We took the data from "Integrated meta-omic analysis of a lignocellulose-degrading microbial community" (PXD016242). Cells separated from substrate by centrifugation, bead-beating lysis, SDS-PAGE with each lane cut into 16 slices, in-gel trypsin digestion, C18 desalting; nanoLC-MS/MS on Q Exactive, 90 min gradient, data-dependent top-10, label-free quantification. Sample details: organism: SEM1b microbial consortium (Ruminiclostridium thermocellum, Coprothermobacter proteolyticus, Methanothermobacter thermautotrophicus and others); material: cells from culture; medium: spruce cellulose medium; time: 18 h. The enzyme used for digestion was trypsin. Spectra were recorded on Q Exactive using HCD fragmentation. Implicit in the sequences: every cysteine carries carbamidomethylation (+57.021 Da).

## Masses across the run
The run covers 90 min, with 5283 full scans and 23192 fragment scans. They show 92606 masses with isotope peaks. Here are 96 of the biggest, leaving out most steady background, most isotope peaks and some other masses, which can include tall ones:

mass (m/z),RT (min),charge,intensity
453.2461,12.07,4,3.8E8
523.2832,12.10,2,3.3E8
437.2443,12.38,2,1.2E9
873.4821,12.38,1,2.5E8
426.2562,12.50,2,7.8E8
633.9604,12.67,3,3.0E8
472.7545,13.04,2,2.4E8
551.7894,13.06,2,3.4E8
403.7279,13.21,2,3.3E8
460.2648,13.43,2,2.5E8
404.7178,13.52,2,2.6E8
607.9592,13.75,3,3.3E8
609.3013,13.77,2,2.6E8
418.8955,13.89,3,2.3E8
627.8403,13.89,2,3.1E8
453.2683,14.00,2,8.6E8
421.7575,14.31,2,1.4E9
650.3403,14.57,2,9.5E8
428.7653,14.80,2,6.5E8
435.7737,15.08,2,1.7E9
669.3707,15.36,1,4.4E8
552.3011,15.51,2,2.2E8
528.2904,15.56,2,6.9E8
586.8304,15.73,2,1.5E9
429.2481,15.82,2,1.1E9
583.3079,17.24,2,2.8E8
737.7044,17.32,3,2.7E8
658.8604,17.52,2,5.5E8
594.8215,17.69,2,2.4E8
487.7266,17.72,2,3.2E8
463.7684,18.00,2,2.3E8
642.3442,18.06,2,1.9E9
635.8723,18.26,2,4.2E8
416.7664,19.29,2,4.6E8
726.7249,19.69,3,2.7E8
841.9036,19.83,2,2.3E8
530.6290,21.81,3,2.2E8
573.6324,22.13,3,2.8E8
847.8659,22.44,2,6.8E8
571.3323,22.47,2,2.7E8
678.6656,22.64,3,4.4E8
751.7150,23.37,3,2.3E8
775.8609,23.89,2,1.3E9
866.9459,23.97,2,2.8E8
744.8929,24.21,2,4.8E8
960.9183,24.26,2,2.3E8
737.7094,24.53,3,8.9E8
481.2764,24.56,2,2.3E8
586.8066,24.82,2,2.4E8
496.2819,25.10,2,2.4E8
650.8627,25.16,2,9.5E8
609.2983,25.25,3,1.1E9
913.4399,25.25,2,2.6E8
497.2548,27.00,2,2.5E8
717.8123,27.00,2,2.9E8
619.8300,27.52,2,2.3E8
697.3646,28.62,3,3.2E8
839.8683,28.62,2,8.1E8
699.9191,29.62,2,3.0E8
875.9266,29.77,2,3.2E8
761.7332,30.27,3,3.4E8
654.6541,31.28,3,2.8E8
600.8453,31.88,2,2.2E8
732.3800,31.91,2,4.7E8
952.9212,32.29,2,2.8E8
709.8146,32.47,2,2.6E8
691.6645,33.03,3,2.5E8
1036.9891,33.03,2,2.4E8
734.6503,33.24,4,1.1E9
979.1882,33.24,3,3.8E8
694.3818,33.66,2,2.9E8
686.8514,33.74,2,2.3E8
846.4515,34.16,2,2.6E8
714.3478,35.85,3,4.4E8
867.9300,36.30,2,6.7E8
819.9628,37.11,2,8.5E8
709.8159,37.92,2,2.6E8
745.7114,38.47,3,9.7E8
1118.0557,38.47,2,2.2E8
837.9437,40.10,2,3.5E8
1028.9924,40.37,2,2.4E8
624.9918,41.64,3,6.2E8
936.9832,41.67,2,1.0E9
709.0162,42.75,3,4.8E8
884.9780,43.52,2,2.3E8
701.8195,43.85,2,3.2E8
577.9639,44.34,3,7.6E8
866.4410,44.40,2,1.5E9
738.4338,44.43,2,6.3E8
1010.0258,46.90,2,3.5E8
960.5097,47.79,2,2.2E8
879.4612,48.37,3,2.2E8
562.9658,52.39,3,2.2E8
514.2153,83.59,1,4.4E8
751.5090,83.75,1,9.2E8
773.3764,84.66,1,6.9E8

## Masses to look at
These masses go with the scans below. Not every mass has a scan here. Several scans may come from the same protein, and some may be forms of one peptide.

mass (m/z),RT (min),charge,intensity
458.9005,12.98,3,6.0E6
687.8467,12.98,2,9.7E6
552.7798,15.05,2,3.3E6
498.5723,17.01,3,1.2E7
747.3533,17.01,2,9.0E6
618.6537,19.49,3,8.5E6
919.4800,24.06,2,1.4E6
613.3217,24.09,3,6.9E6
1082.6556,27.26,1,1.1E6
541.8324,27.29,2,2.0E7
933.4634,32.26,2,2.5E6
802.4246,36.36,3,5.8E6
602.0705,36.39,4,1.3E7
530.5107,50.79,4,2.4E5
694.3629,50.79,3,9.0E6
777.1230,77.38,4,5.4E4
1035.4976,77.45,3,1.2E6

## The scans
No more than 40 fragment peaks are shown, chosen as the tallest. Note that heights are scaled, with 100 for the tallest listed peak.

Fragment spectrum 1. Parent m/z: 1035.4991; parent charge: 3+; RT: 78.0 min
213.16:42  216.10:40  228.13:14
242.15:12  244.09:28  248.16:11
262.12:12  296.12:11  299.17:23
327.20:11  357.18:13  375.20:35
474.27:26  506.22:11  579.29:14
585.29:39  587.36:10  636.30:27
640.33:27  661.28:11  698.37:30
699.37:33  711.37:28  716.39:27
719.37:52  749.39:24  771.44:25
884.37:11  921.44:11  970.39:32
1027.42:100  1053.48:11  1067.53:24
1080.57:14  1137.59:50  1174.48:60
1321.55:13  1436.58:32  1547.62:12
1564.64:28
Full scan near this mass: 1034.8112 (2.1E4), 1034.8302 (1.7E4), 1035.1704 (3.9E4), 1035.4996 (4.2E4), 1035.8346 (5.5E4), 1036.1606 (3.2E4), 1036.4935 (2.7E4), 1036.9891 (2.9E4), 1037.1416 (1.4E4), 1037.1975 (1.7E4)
Top hit: VLFNIEPESVLNALQDFFGSSCCSLEK selected as M+1 (probable, 85%)
From: Uncharacterized conserved protein UCP033563 (Cthe_3196, A3DKB2, Acetivibrio thermocellus)
Fragment annotation:
213.16:42(b2)  216.10:40(int QD-CO)  228.13:14(int NI)
242.15:12(int LQ)  244.09:28(int QD)  248.16:11(?)
262.12:12(int FN)  296.12:11(?)  299.17:23(int LNA)
327.20:11(int VLN)  357.18:13(int NIE)  375.20:35(int LFN)
474.27:26(b4)  506.22:11(?)  579.29:14(?)
585.29:39(?)  587.36:10(b5)  636.30:27(y5)
640.33:27(int PESVLN)  661.28:11(y11^2)  698.37:30(?)
699.37:33(b6-NH3)  711.37:28(?)  716.39:27(b6)
719.37:52(?)  749.39:24(?)  771.44:25(?)
884.37:11(?)  921.44:11(?)  970.39:32(y8)
1027.42:100(y9)  1053.48:11(?)  1067.53:24(?)
1080.57:14(?)  1137.59:50(?)  1174.48:60(y10)
1321.55:13(y11)  1436.58:32(y12)  1547.62:12(y13-NH3)
1564.64:28(y13)

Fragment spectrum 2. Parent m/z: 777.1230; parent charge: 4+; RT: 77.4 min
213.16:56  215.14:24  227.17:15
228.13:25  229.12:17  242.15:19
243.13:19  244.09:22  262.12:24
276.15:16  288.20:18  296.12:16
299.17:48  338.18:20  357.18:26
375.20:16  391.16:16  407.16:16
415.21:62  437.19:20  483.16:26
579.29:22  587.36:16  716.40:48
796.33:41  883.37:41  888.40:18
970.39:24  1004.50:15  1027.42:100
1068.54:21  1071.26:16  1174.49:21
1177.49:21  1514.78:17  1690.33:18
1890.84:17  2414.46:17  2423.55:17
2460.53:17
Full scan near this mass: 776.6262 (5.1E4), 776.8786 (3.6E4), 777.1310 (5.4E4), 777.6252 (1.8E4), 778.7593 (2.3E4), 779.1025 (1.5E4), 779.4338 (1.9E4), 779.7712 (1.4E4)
Top hit: VLFNIEPESVLNALQDFFGSSCCSLEK selected as M+2 (possible, 45%) / VLFNIEPESVLN(+0.98)ALQDFFGSSCCSLEK selected as M+1 (unlikely, 35%) / VLFNIEPESVLNALQ(+0.98)DFFGSSCCSLEK selected as M+1 (unlikely, 10%)
A deamidated peptide is hard to tell from a heavier isotope of the unmodified one.
From: Uncharacterized conserved protein UCP033563 (Cthe_3196, A3DKB2, Acetivibrio thermocellus)
Fragment annotation for the leading candidate:
213.16:56(b2)  215.14:24(?)  227.17:15(?)
228.13:25(?)  229.12:17(?)  242.15:19(?)
243.13:19(?)  244.09:22(?)  262.12:24(?)
276.15:16(y2)  288.20:18(?)  296.12:16(?)
299.17:48(int LNA)  338.18:20(?)  357.18:26(int NIE)
375.20:16(int LFN)  391.16:16(int QDF)  407.16:16(?)
415.21:62(?)  437.19:20(?)  483.16:26(?)
579.29:22(?)  587.36:16(b5)  716.40:48(b6)
796.33:41(y6)  883.37:41(y7)  888.40:18(?)
970.39:24(y8)  1004.50:15(?)  1027.42:100(y9)
1068.54:21(?)  1071.26:16(?)  1174.49:21(y10)
1177.49:21(?)  1514.78:17(?)  1690.33:18(?)
1890.84:17(?)  2414.46:17(?)  2423.55:17(?)
2460.53:17(?)

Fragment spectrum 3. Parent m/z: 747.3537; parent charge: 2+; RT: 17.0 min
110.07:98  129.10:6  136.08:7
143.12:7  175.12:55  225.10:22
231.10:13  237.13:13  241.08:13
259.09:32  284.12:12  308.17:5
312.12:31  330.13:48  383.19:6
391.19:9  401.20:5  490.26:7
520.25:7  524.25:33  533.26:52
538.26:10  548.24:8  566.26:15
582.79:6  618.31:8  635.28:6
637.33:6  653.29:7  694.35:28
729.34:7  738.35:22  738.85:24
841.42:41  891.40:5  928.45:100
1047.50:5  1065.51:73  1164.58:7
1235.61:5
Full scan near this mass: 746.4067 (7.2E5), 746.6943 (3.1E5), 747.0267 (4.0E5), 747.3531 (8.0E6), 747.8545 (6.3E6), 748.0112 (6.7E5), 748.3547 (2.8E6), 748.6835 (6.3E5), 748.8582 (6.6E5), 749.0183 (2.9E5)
Top hit: EEAVHSFGFVTDR (confident, 99%)
From: Uncharacterized conserved protein UCP033563 (Cthe_3196, A3DKB2, Acetivibrio thermocellus)
Fragment annotation:
110.07:98(immonium H)  129.10:6(?)  136.08:7(?)
143.12:7(?)  175.12:55(y1)  225.10:22(int HS)
231.10:13(a2)  237.13:13(int VH)  241.08:13(b2-H2O)
259.09:32(b2)  284.12:12(?)  308.17:5(int AVH)
312.12:31(b3-H2O)  330.13:48(b3)  383.19:6(?)
391.19:9(y3)  401.20:5(?)  490.26:7(y4)
520.25:7(?)  524.25:33(y9-H2O^2)  533.26:52(y9^2)
538.26:10(a5)  548.24:8(b5-H2O)  566.26:15(b5)
582.79:6(y10^2)  618.31:8(y11^2)  635.28:6(b6-H2O)
637.33:6(y5)  653.29:7(b6)  694.35:28(y6)
729.34:7(?)  738.35:22(precursor-H2O^2)  738.85:24(precursor-H2O^2 M+1)
841.42:41(y7)  891.40:5(?)  928.45:100(y8)
1047.50:5(y9-H2O)  1065.51:73(y9)  1164.58:7(y10)
1235.61:5(y11)

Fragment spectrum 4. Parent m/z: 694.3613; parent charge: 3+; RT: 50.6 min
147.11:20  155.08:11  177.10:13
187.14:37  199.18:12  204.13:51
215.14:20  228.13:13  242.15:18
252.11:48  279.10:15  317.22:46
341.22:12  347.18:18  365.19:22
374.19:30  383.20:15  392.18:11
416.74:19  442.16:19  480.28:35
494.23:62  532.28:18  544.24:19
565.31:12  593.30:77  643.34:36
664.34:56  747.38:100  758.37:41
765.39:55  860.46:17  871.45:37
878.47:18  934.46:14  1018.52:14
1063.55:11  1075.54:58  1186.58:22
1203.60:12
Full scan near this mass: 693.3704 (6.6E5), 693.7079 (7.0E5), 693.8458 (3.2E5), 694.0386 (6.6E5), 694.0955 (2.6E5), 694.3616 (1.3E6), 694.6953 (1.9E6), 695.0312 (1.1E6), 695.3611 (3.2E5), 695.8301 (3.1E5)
Top hit: HNLEVATLQGFLDYYLGK (confident, 99%)
From: Uncharacterized conserved protein UCP033563 (Cthe_3196, A3DKB2, Acetivibrio thermocellus)
Fragment annotation:
147.11:20(y1)  155.08:11(?)  177.10:13(?)
187.14:37(int TL-CO)  199.18:12(?)  204.13:51(y2)
215.14:20(int TL)  228.13:13(int NL)  242.15:18(int LQ)
252.11:48(b2)  279.10:15(int DY)  317.22:46(y3)
341.22:12(?)  347.18:18(b3-H2O)  365.19:22(b3)
374.19:30(b7-H2O^2)  383.20:15(b7^2)  392.18:11(int LDY)
416.74:19(?)  442.16:19(int DYY)  480.28:35(y4)
494.23:62(b4)  532.28:18(b10^2)  544.24:19(?)
565.31:12(a5)  593.30:77(b5)  643.34:36(y5)
664.34:56(b6)  747.38:100(b7-H2O)  758.37:41(y6)
765.39:55(b7)  860.46:17(b8-H2O)  871.45:37(y7)
878.47:18(b8)  934.46:14(?)  1018.52:14(y8)
1063.55:11(b10)  1075.54:58(y9)  1186.58:22(y10-NH3)
1203.60:12(y10)

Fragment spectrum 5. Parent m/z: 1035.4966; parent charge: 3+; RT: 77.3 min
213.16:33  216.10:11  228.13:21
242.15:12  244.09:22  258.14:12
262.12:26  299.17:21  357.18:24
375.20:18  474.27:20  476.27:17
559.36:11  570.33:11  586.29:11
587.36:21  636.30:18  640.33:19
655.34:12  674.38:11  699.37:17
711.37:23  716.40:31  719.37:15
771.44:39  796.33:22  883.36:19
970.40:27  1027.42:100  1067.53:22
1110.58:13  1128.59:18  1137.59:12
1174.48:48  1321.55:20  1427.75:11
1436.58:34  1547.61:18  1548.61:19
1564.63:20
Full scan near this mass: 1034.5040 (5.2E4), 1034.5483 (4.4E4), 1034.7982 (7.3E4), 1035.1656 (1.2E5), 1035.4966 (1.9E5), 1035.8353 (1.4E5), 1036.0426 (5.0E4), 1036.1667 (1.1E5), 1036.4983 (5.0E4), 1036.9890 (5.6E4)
Top hit: VLFNIEPESVLNALQDFFGSSCCSLEK selected as M+1 (likely, 75%) / VLFNIEPESVLN(+0.98)ALQDFFGSSCCSLEK (unlikely, 25%)
A deamidated peptide is hard to tell from a heavier isotope of the unmodified one.
From: Uncharacterized conserved protein UCP033563 (Cthe_3196, A3DKB2, Acetivibrio thermocellus)
Fragment annotation for the leading candidate:
213.16:33(b2)  216.10:11(int QD-CO)  228.13:21(int NI)
242.15:12(int LQ)  244.09:22(int QD)  258.14:12(y2-H2O)
262.12:26(int FN)  299.17:21(int LNA)  357.18:24(int NIE)
375.20:18(int LFN)  474.27:20(b4)  476.27:17(y4)
559.36:11(a5)  570.33:11(b5-NH3)  586.29:11(?)
587.36:21(b5)  636.30:18(y5)  640.33:19(int PESVLN)
655.34:12(?)  674.38:11(?)  699.37:17(b6-NH3)
711.37:23(?)  716.40:31(b6)  719.37:15(?)
771.44:39(?)  796.33:22(y6)  883.36:19(y7)
970.40:27(y8)  1027.42:100(y9)  1067.53:22(?)
1110.58:13(b10-H2O)  1128.59:18(b10)  1137.59:12(?)
1174.48:48(y10)  1321.55:20(y11)  1427.75:11(?)
1436.58:34(y12)  1547.61:18(y13-NH3)  1548.61:19(y13-NH3 M+1)
1564.63:20(y13)

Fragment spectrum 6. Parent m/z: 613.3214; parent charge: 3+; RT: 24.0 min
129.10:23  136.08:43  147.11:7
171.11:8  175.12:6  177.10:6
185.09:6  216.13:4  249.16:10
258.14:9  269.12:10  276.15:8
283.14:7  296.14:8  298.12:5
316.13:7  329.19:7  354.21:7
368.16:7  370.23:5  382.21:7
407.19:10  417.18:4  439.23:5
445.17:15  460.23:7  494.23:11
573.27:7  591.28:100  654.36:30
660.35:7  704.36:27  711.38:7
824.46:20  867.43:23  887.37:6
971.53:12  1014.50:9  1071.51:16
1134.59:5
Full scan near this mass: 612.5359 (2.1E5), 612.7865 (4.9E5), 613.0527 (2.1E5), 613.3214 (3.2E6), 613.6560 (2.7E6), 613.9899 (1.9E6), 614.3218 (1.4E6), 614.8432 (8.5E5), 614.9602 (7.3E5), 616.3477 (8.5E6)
Top hit: LGSKPGNIGFYLPSMEK (confident, 99%)
From: Uncharacterized conserved protein UCP033563 (Cthe_3196, A3DKB2, Acetivibrio thermocellus)
Fragment annotation:
129.10:23(y1-H2O)  136.08:43(immonium Y)  147.11:7(y1)
171.11:8(b2)  175.12:6(?)  177.10:6(?)
185.09:6(int PS)  216.13:4(int SK)  249.16:10(?)
258.14:9(b3)  269.12:10(int PGN)  276.15:8(y2)
283.14:7(?)  296.14:8(y5^2)  298.12:5(int PSM-H2O)
316.13:7(int PSM)  329.19:7(?)  354.21:7(?)
368.16:7(int GFY)  370.23:5(?)  382.21:7(int PGNI)
407.19:10(y3)  417.18:4(?)  439.23:5(int PGNIG)
445.17:15(int PSME)  460.23:7(?)  494.23:11(y4)
573.27:7(y5-H2O)  591.28:100(y5)  654.36:30(b7)
660.35:7(?)  704.36:27(y6)  711.38:7(?)
824.46:20(b9)  867.43:23(y7)  887.37:6(?)
971.53:12(b10)  1014.50:9(y8)  1071.51:16(y9)
1134.59:5(b11)

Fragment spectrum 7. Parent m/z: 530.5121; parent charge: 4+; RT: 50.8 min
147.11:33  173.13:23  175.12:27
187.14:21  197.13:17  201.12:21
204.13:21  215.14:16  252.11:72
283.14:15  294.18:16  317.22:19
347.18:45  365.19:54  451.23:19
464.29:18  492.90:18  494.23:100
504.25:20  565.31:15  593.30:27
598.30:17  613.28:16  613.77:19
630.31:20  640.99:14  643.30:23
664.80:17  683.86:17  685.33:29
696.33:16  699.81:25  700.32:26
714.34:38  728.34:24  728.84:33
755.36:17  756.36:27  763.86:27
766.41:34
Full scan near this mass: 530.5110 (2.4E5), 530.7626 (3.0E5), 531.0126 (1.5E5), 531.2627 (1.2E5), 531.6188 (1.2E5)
Top hit: HNLEVATLQGFLDYYLGK with a potassium ion in place of a proton (+37.956 Da); the site is not settled (possible, 40%)
From: Uncharacterized conserved protein UCP033563 (Cthe_3196, A3DKB2, Acetivibrio thermocellus), if the peptide is right
Fragment annotation:
147.11:33(y1)  173.13:23(?)  175.12:27(?)
187.14:21(int TL-CO)  197.13:17(int TL-H2O)  201.12:21(?)
204.13:21(y2)  215.14:16(int TL)  252.11:72(b2)
283.14:15(?)  294.18:16(?)  317.22:19(y3)
347.18:45(b3-H2O)  365.19:54(b3)  451.23:19(?)
464.29:18(?)  492.90:18(?)  494.23:100(b4)
504.25:20(?)  565.31:15(a5)  593.30:27(b5)
598.30:17(?)  613.28:16(?)  613.77:19(?)
630.31:20(?)  640.99:14(?)  643.30:23(?)
664.80:17(?)  683.86:17(?)  685.33:29(?)
696.33:16(?)  699.81:25(?)  700.32:26(?)
714.34:38(?)  728.34:24(y12^2)  728.84:33(y12^2 M+1)
755.36:17(y13-NH3^2)  756.36:27(?)  763.86:27(y13^2)
766.41:34(?)

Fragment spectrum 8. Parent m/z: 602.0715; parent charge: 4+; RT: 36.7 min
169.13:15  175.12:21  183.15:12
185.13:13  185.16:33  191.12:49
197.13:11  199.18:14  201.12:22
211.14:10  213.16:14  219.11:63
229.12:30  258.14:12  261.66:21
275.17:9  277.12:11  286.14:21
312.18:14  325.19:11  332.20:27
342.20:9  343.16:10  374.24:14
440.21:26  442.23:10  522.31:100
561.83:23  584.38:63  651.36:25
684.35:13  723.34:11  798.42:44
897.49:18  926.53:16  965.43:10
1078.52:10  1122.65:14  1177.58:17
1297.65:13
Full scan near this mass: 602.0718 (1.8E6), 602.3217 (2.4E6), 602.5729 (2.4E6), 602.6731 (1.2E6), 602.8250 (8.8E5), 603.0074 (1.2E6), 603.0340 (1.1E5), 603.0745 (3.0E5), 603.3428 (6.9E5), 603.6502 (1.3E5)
Top hit: FALVEVVNVHDDGIVFEPIHR (probable, 90%)
From: Uncharacterized conserved protein UCP033563 (Cthe_3196, A3DKB2, Acetivibrio thermocellus)
Fragment annotation:
169.13:15(?)  175.12:21(y1)  183.15:12(int PI-CO)
185.13:13(int AL)  185.16:33(int LV-CO)  191.12:49(a2)
197.13:11(?)  199.18:14(?)  201.12:22(int VE-CO)
211.14:10(int PI)  213.16:14(int LV)  219.11:63(b2)
229.12:30(int VE)  258.14:12(?)  261.66:21(y4^2)
275.17:9(?)  277.12:11(int FE)  286.14:21(int DGI)
312.18:14(y2)  325.19:11(?)  332.20:27(b3)
342.20:9(int LVE)  343.16:10(?)  374.24:14(?)
440.21:26(?)  442.23:10(int EVVN)  522.31:100(y4)
561.83:23(?)  584.38:63(?)  651.36:25(y5)
684.35:13(?)  723.34:11(?)  798.42:44(y6)
897.49:18(y7)  926.53:16(?)  965.43:10(?)
1078.52:10(?)  1122.65:14(?)  1177.58:17(?)
1297.65:13(y11)

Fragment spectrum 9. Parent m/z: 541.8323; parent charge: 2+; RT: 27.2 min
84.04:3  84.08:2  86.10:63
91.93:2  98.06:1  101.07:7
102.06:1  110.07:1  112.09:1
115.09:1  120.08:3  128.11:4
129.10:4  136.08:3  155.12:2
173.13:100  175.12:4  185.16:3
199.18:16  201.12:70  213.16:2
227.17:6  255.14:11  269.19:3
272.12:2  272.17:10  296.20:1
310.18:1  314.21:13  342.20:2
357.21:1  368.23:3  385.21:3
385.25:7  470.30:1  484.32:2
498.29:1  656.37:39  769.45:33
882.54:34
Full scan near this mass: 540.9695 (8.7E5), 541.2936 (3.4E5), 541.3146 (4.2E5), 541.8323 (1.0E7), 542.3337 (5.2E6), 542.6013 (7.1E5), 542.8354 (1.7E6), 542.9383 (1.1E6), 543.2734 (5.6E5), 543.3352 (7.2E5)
Top hit: TVILDGVLPR (confident, 99%)
From: Uncharacterized conserved protein UCP033563 (Cthe_3196, A3DKB2, Acetivibrio thermocellus)
Fragment annotation:
84.04:3(?)  84.08:2(?)  86.10:63(immonium L/I)
91.93:2(?)  98.06:1(?)  101.07:7(?)
102.06:1(?)  110.07:1(?)  112.09:1(immonium R-NH3)
115.09:1(?)  120.08:3(?)  128.11:4(?)
129.10:4(?)  136.08:3(?)  155.12:2(?)
173.13:100(a2)  175.12:4(y1)  185.16:3(int VI-CO)
199.18:16(int IL-CO)  201.12:70(b2)  213.16:2(int VI)
227.17:6(int IL)  255.14:11(y2-NH3)  269.19:3(?)
272.12:2(int DGV)  272.17:10(y2)  296.20:1(b3-H2O)
310.18:1(?)  314.21:13(b3)  342.20:2(int ILD)
357.21:1(?)  368.23:3(y3-NH3)  385.21:3(int LDGV)
385.25:7(y3)  470.30:1(?)  484.32:2(y4)
498.29:1(?)  656.37:39(y6)  769.45:33(y7)
882.54:34(y8)

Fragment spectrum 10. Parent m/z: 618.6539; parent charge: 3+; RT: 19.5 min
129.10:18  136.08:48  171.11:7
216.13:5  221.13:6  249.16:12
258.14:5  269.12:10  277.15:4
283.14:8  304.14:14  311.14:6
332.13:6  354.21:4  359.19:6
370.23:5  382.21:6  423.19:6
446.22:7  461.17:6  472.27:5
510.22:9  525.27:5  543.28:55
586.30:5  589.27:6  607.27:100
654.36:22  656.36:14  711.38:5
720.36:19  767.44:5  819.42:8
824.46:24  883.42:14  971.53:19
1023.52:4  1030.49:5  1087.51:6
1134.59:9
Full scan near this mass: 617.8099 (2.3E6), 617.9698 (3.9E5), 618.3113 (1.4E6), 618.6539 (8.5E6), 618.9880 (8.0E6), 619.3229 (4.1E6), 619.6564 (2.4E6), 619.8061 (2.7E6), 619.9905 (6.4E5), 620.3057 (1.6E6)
Relative to scan 6, this peptide measures about 16.00 Da heavier. Recurring here: that scan's b2, b3, b7, b9, b10 and b11. Shifted by that mass, divided by the ion's charge: scan 6's y3 to 423.19, y4 to 510.22, y5 to 607.27, y5^2 to 304.14, y6 to 720.36.
Top hit: LGSKPGNIGFYLPSM(+15.99)EK (confident, 99%)
From: Uncharacterized conserved protein UCP033563 (Cthe_3196, A3DKB2, Acetivibrio thermocellus)
Fragment annotation:
129.10:18(y1-H2O)  136.08:48(immonium Y)  171.11:7(b2)
216.13:5(int SK)  221.13:6(?)  249.16:12(int YL-CO)
258.14:5(b3)  269.12:10(int PGN)  277.15:4(int YL)
283.14:8(int FY-CO)  304.14:14(y5^2)  311.14:6(int FY)
332.13:6(int PSM(+15.99))  354.21:4(?)  359.19:6(y3-CH4SO)
370.23:5(?)  382.21:6(int PGNI)  423.19:6(y3)
446.22:7(y4-CH4SO)  461.17:6(int PSM(+15.99)E)  472.27:5(?)
510.22:9(y4)  525.27:5(?)  543.28:55(y5-CH4SO)
586.30:5(int PGNIGF)  589.27:6(y5-H2O)  607.27:100(y5)
654.36:22(b7)  656.36:14(y6-CH4SO)  711.38:5(?)
720.36:19(y6)  767.44:5(b8)  819.42:8(y7-CH4SO)
824.46:24(b9)  883.42:14(y7)  971.53:19(b10)
1023.52:4(y9-CH4SO)  1030.49:5(y8)  1087.51:6(y9)
1134.59:9(b11)

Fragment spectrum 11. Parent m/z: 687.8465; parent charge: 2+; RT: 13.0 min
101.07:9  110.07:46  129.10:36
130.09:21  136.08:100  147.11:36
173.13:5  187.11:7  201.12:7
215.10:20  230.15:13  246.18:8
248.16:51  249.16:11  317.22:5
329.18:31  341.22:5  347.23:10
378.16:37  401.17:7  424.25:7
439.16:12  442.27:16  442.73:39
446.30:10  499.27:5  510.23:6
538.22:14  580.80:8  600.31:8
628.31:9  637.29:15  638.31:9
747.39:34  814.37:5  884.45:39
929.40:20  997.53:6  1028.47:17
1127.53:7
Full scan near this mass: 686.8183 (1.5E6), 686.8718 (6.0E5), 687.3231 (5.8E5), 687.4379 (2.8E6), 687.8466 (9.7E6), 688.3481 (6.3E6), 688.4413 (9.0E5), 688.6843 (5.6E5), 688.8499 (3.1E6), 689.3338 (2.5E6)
Top hit: VDYIHGEDVVTK (confident, 99%)
From: Uncharacterized conserved protein UCP033563 (Cthe_3196, A3DKB2, Acetivibrio thermocellus)
Fragment annotation:
101.07:9(?)  110.07:46(immonium H)  129.10:36(y1-H2O)
130.09:21(y1-NH3)  136.08:100(immonium Y)  147.11:36(y1)
173.13:5(int VT-CO)  187.11:7(a2)  201.12:7(int VT)
215.10:20(b2)  230.15:13(y2-H2O)  246.18:8(?)
248.16:51(y2)  249.16:11(?)  317.22:5(?)
329.18:31(?)  341.22:5(?)  347.23:10(y3)
378.16:37(b3)  401.17:7(int GEDV)  424.25:7(?)
439.16:12(int HGED)  442.27:16(?)  442.73:39(y8^2)
446.30:10(y4)  499.27:5(y9^2)  510.23:6(?)
538.22:14(?)  580.80:8(y10^2)  600.31:8(a5)
628.31:9(b5)  637.29:15(?)  638.31:9(y11^2)
747.39:34(y7)  814.37:5(b7)  884.45:39(y8)
929.40:20(b8)  997.53:6(y9)  1028.47:17(b9)
1127.53:7(b10)

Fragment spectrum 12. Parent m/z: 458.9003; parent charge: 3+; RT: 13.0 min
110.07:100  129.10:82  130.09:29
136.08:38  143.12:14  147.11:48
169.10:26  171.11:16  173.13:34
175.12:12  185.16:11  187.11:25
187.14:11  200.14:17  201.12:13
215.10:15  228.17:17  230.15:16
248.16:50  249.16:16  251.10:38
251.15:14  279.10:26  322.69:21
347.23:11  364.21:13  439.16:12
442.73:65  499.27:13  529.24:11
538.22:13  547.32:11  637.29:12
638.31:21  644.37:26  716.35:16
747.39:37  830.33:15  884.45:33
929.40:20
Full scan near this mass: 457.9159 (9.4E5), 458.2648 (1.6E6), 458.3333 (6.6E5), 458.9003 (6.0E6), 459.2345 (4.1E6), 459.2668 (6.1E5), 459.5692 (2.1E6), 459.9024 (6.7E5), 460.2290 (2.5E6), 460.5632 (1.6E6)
Same neutral mass as scan 11, at another charge and at about the same time. Recurring here: that scan's y1, y2, y3, y7, y8, y8^2, y9^2 and y11^2.
Top hit: VDYIHGEDVVTK (confident, 99%)
From: Uncharacterized conserved protein UCP033563 (Cthe_3196, A3DKB2, Acetivibrio thermocellus)
Fragment annotation:
110.07:100(immonium H)  129.10:82(y1-H2O)  130.09:29(y1-NH3)
136.08:38(immonium Y)  143.12:14(?)  147.11:48(y1)
169.10:26(?)  171.11:16(?)  173.13:34(int VT-CO)
175.12:12(?)  185.16:11(?)  187.11:25(a2)
187.14:11(?)  200.14:17(?)  201.12:13(int VT)
215.10:15(b2)  228.17:17(?)  230.15:16(y2-H2O)
248.16:50(y2)  249.16:16(?)  251.10:38(int DY-CO)
251.15:14(int IH)  279.10:26(int DY)  322.69:21(?)
347.23:11(y3)  364.21:13(?)  439.16:12(int HGED)
442.73:65(y8^2)  499.27:13(y9^2)  529.24:11(int DYIH)
538.22:13(?)  547.32:11(?)  637.29:12(?)
638.31:21(y11^2)  644.37:26(?)  716.35:16(?)
747.39:37(y7)  830.33:15(?)  884.45:33(y8)
929.40:20(b8)

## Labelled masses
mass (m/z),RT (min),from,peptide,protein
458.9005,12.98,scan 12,VDYIHGEDVVTK,Uncharacterized conserved protein UCP033563 (A3DKB2)
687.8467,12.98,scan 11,VDYIHGEDVVTK,Uncharacterized conserved protein UCP033563 (A3DKB2)
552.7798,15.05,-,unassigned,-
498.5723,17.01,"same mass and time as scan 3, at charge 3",EEAVHSFGFVTDR,Uncharacterized conserved protein UCP033563 (A3DKB2)
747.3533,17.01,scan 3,EEAVHSFGFVTDR,Uncharacterized conserved protein UCP033563 (A3DKB2)
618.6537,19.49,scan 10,LGSKPGNIGFYLPSM(+15.99)EK,Uncharacterized conserved protein UCP033563 (A3DKB2)
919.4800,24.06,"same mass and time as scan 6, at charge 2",LGSKPGNIGFYLPSMEK,Uncharacterized conserved protein UCP033563 (A3DKB2)
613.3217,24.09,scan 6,LGSKPGNIGFYLPSMEK,Uncharacterized conserved protein UCP033563 (A3DKB2)
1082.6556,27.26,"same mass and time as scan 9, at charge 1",TVILDGVLPR,Uncharacterized conserved protein UCP033563 (A3DKB2)
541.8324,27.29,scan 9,TVILDGVLPR,Uncharacterized conserved protein UCP033563 (A3DKB2)
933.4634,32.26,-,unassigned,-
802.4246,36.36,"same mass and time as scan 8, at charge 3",FALVEVVNVHDDGIVFEPIHR,Uncharacterized conserved protein UCP033563 (A3DKB2)
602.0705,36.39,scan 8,FALVEVVNVHDDGIVFEPIHR,Uncharacterized conserved protein UCP033563 (A3DKB2)
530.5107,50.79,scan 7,"HNLEVATLQGFLDYYLGK and a potassium ion in place of a proton (+37.956 Da), position not fixed by the fragments (only a guess)","Uncharacterized conserved protein UCP033563 (A3DKB2), if the peptide is right"
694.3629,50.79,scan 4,HNLEVATLQGFLDYYLGK,Uncharacterized conserved protein UCP033563 (A3DKB2)
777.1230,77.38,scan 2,VLFNIEPESVLNALQDFFGSSCCSLEK selected as M+2 (uncertain),Uncharacterized conserved protein UCP033563 (A3DKB2)
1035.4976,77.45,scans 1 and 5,VLFNIEPESVLNALQDFFGSSCCSLEK selected as M+1,Uncharacterized conserved protein UCP033563 (A3DKB2)

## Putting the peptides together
- Scans 1, 2, 3, 4, 5, 6, 8, 9, 10, 11 and 12: 7 peptides of Uncharacterized conserved protein UCP033563 (Cthe_3196, A3DKB2, Acetivibrio thermocellus). These scans cover residues 276-323, 340-352, 364-381, 387-415 and 421-430 of its 453 residues. Scan 7 may belong here too.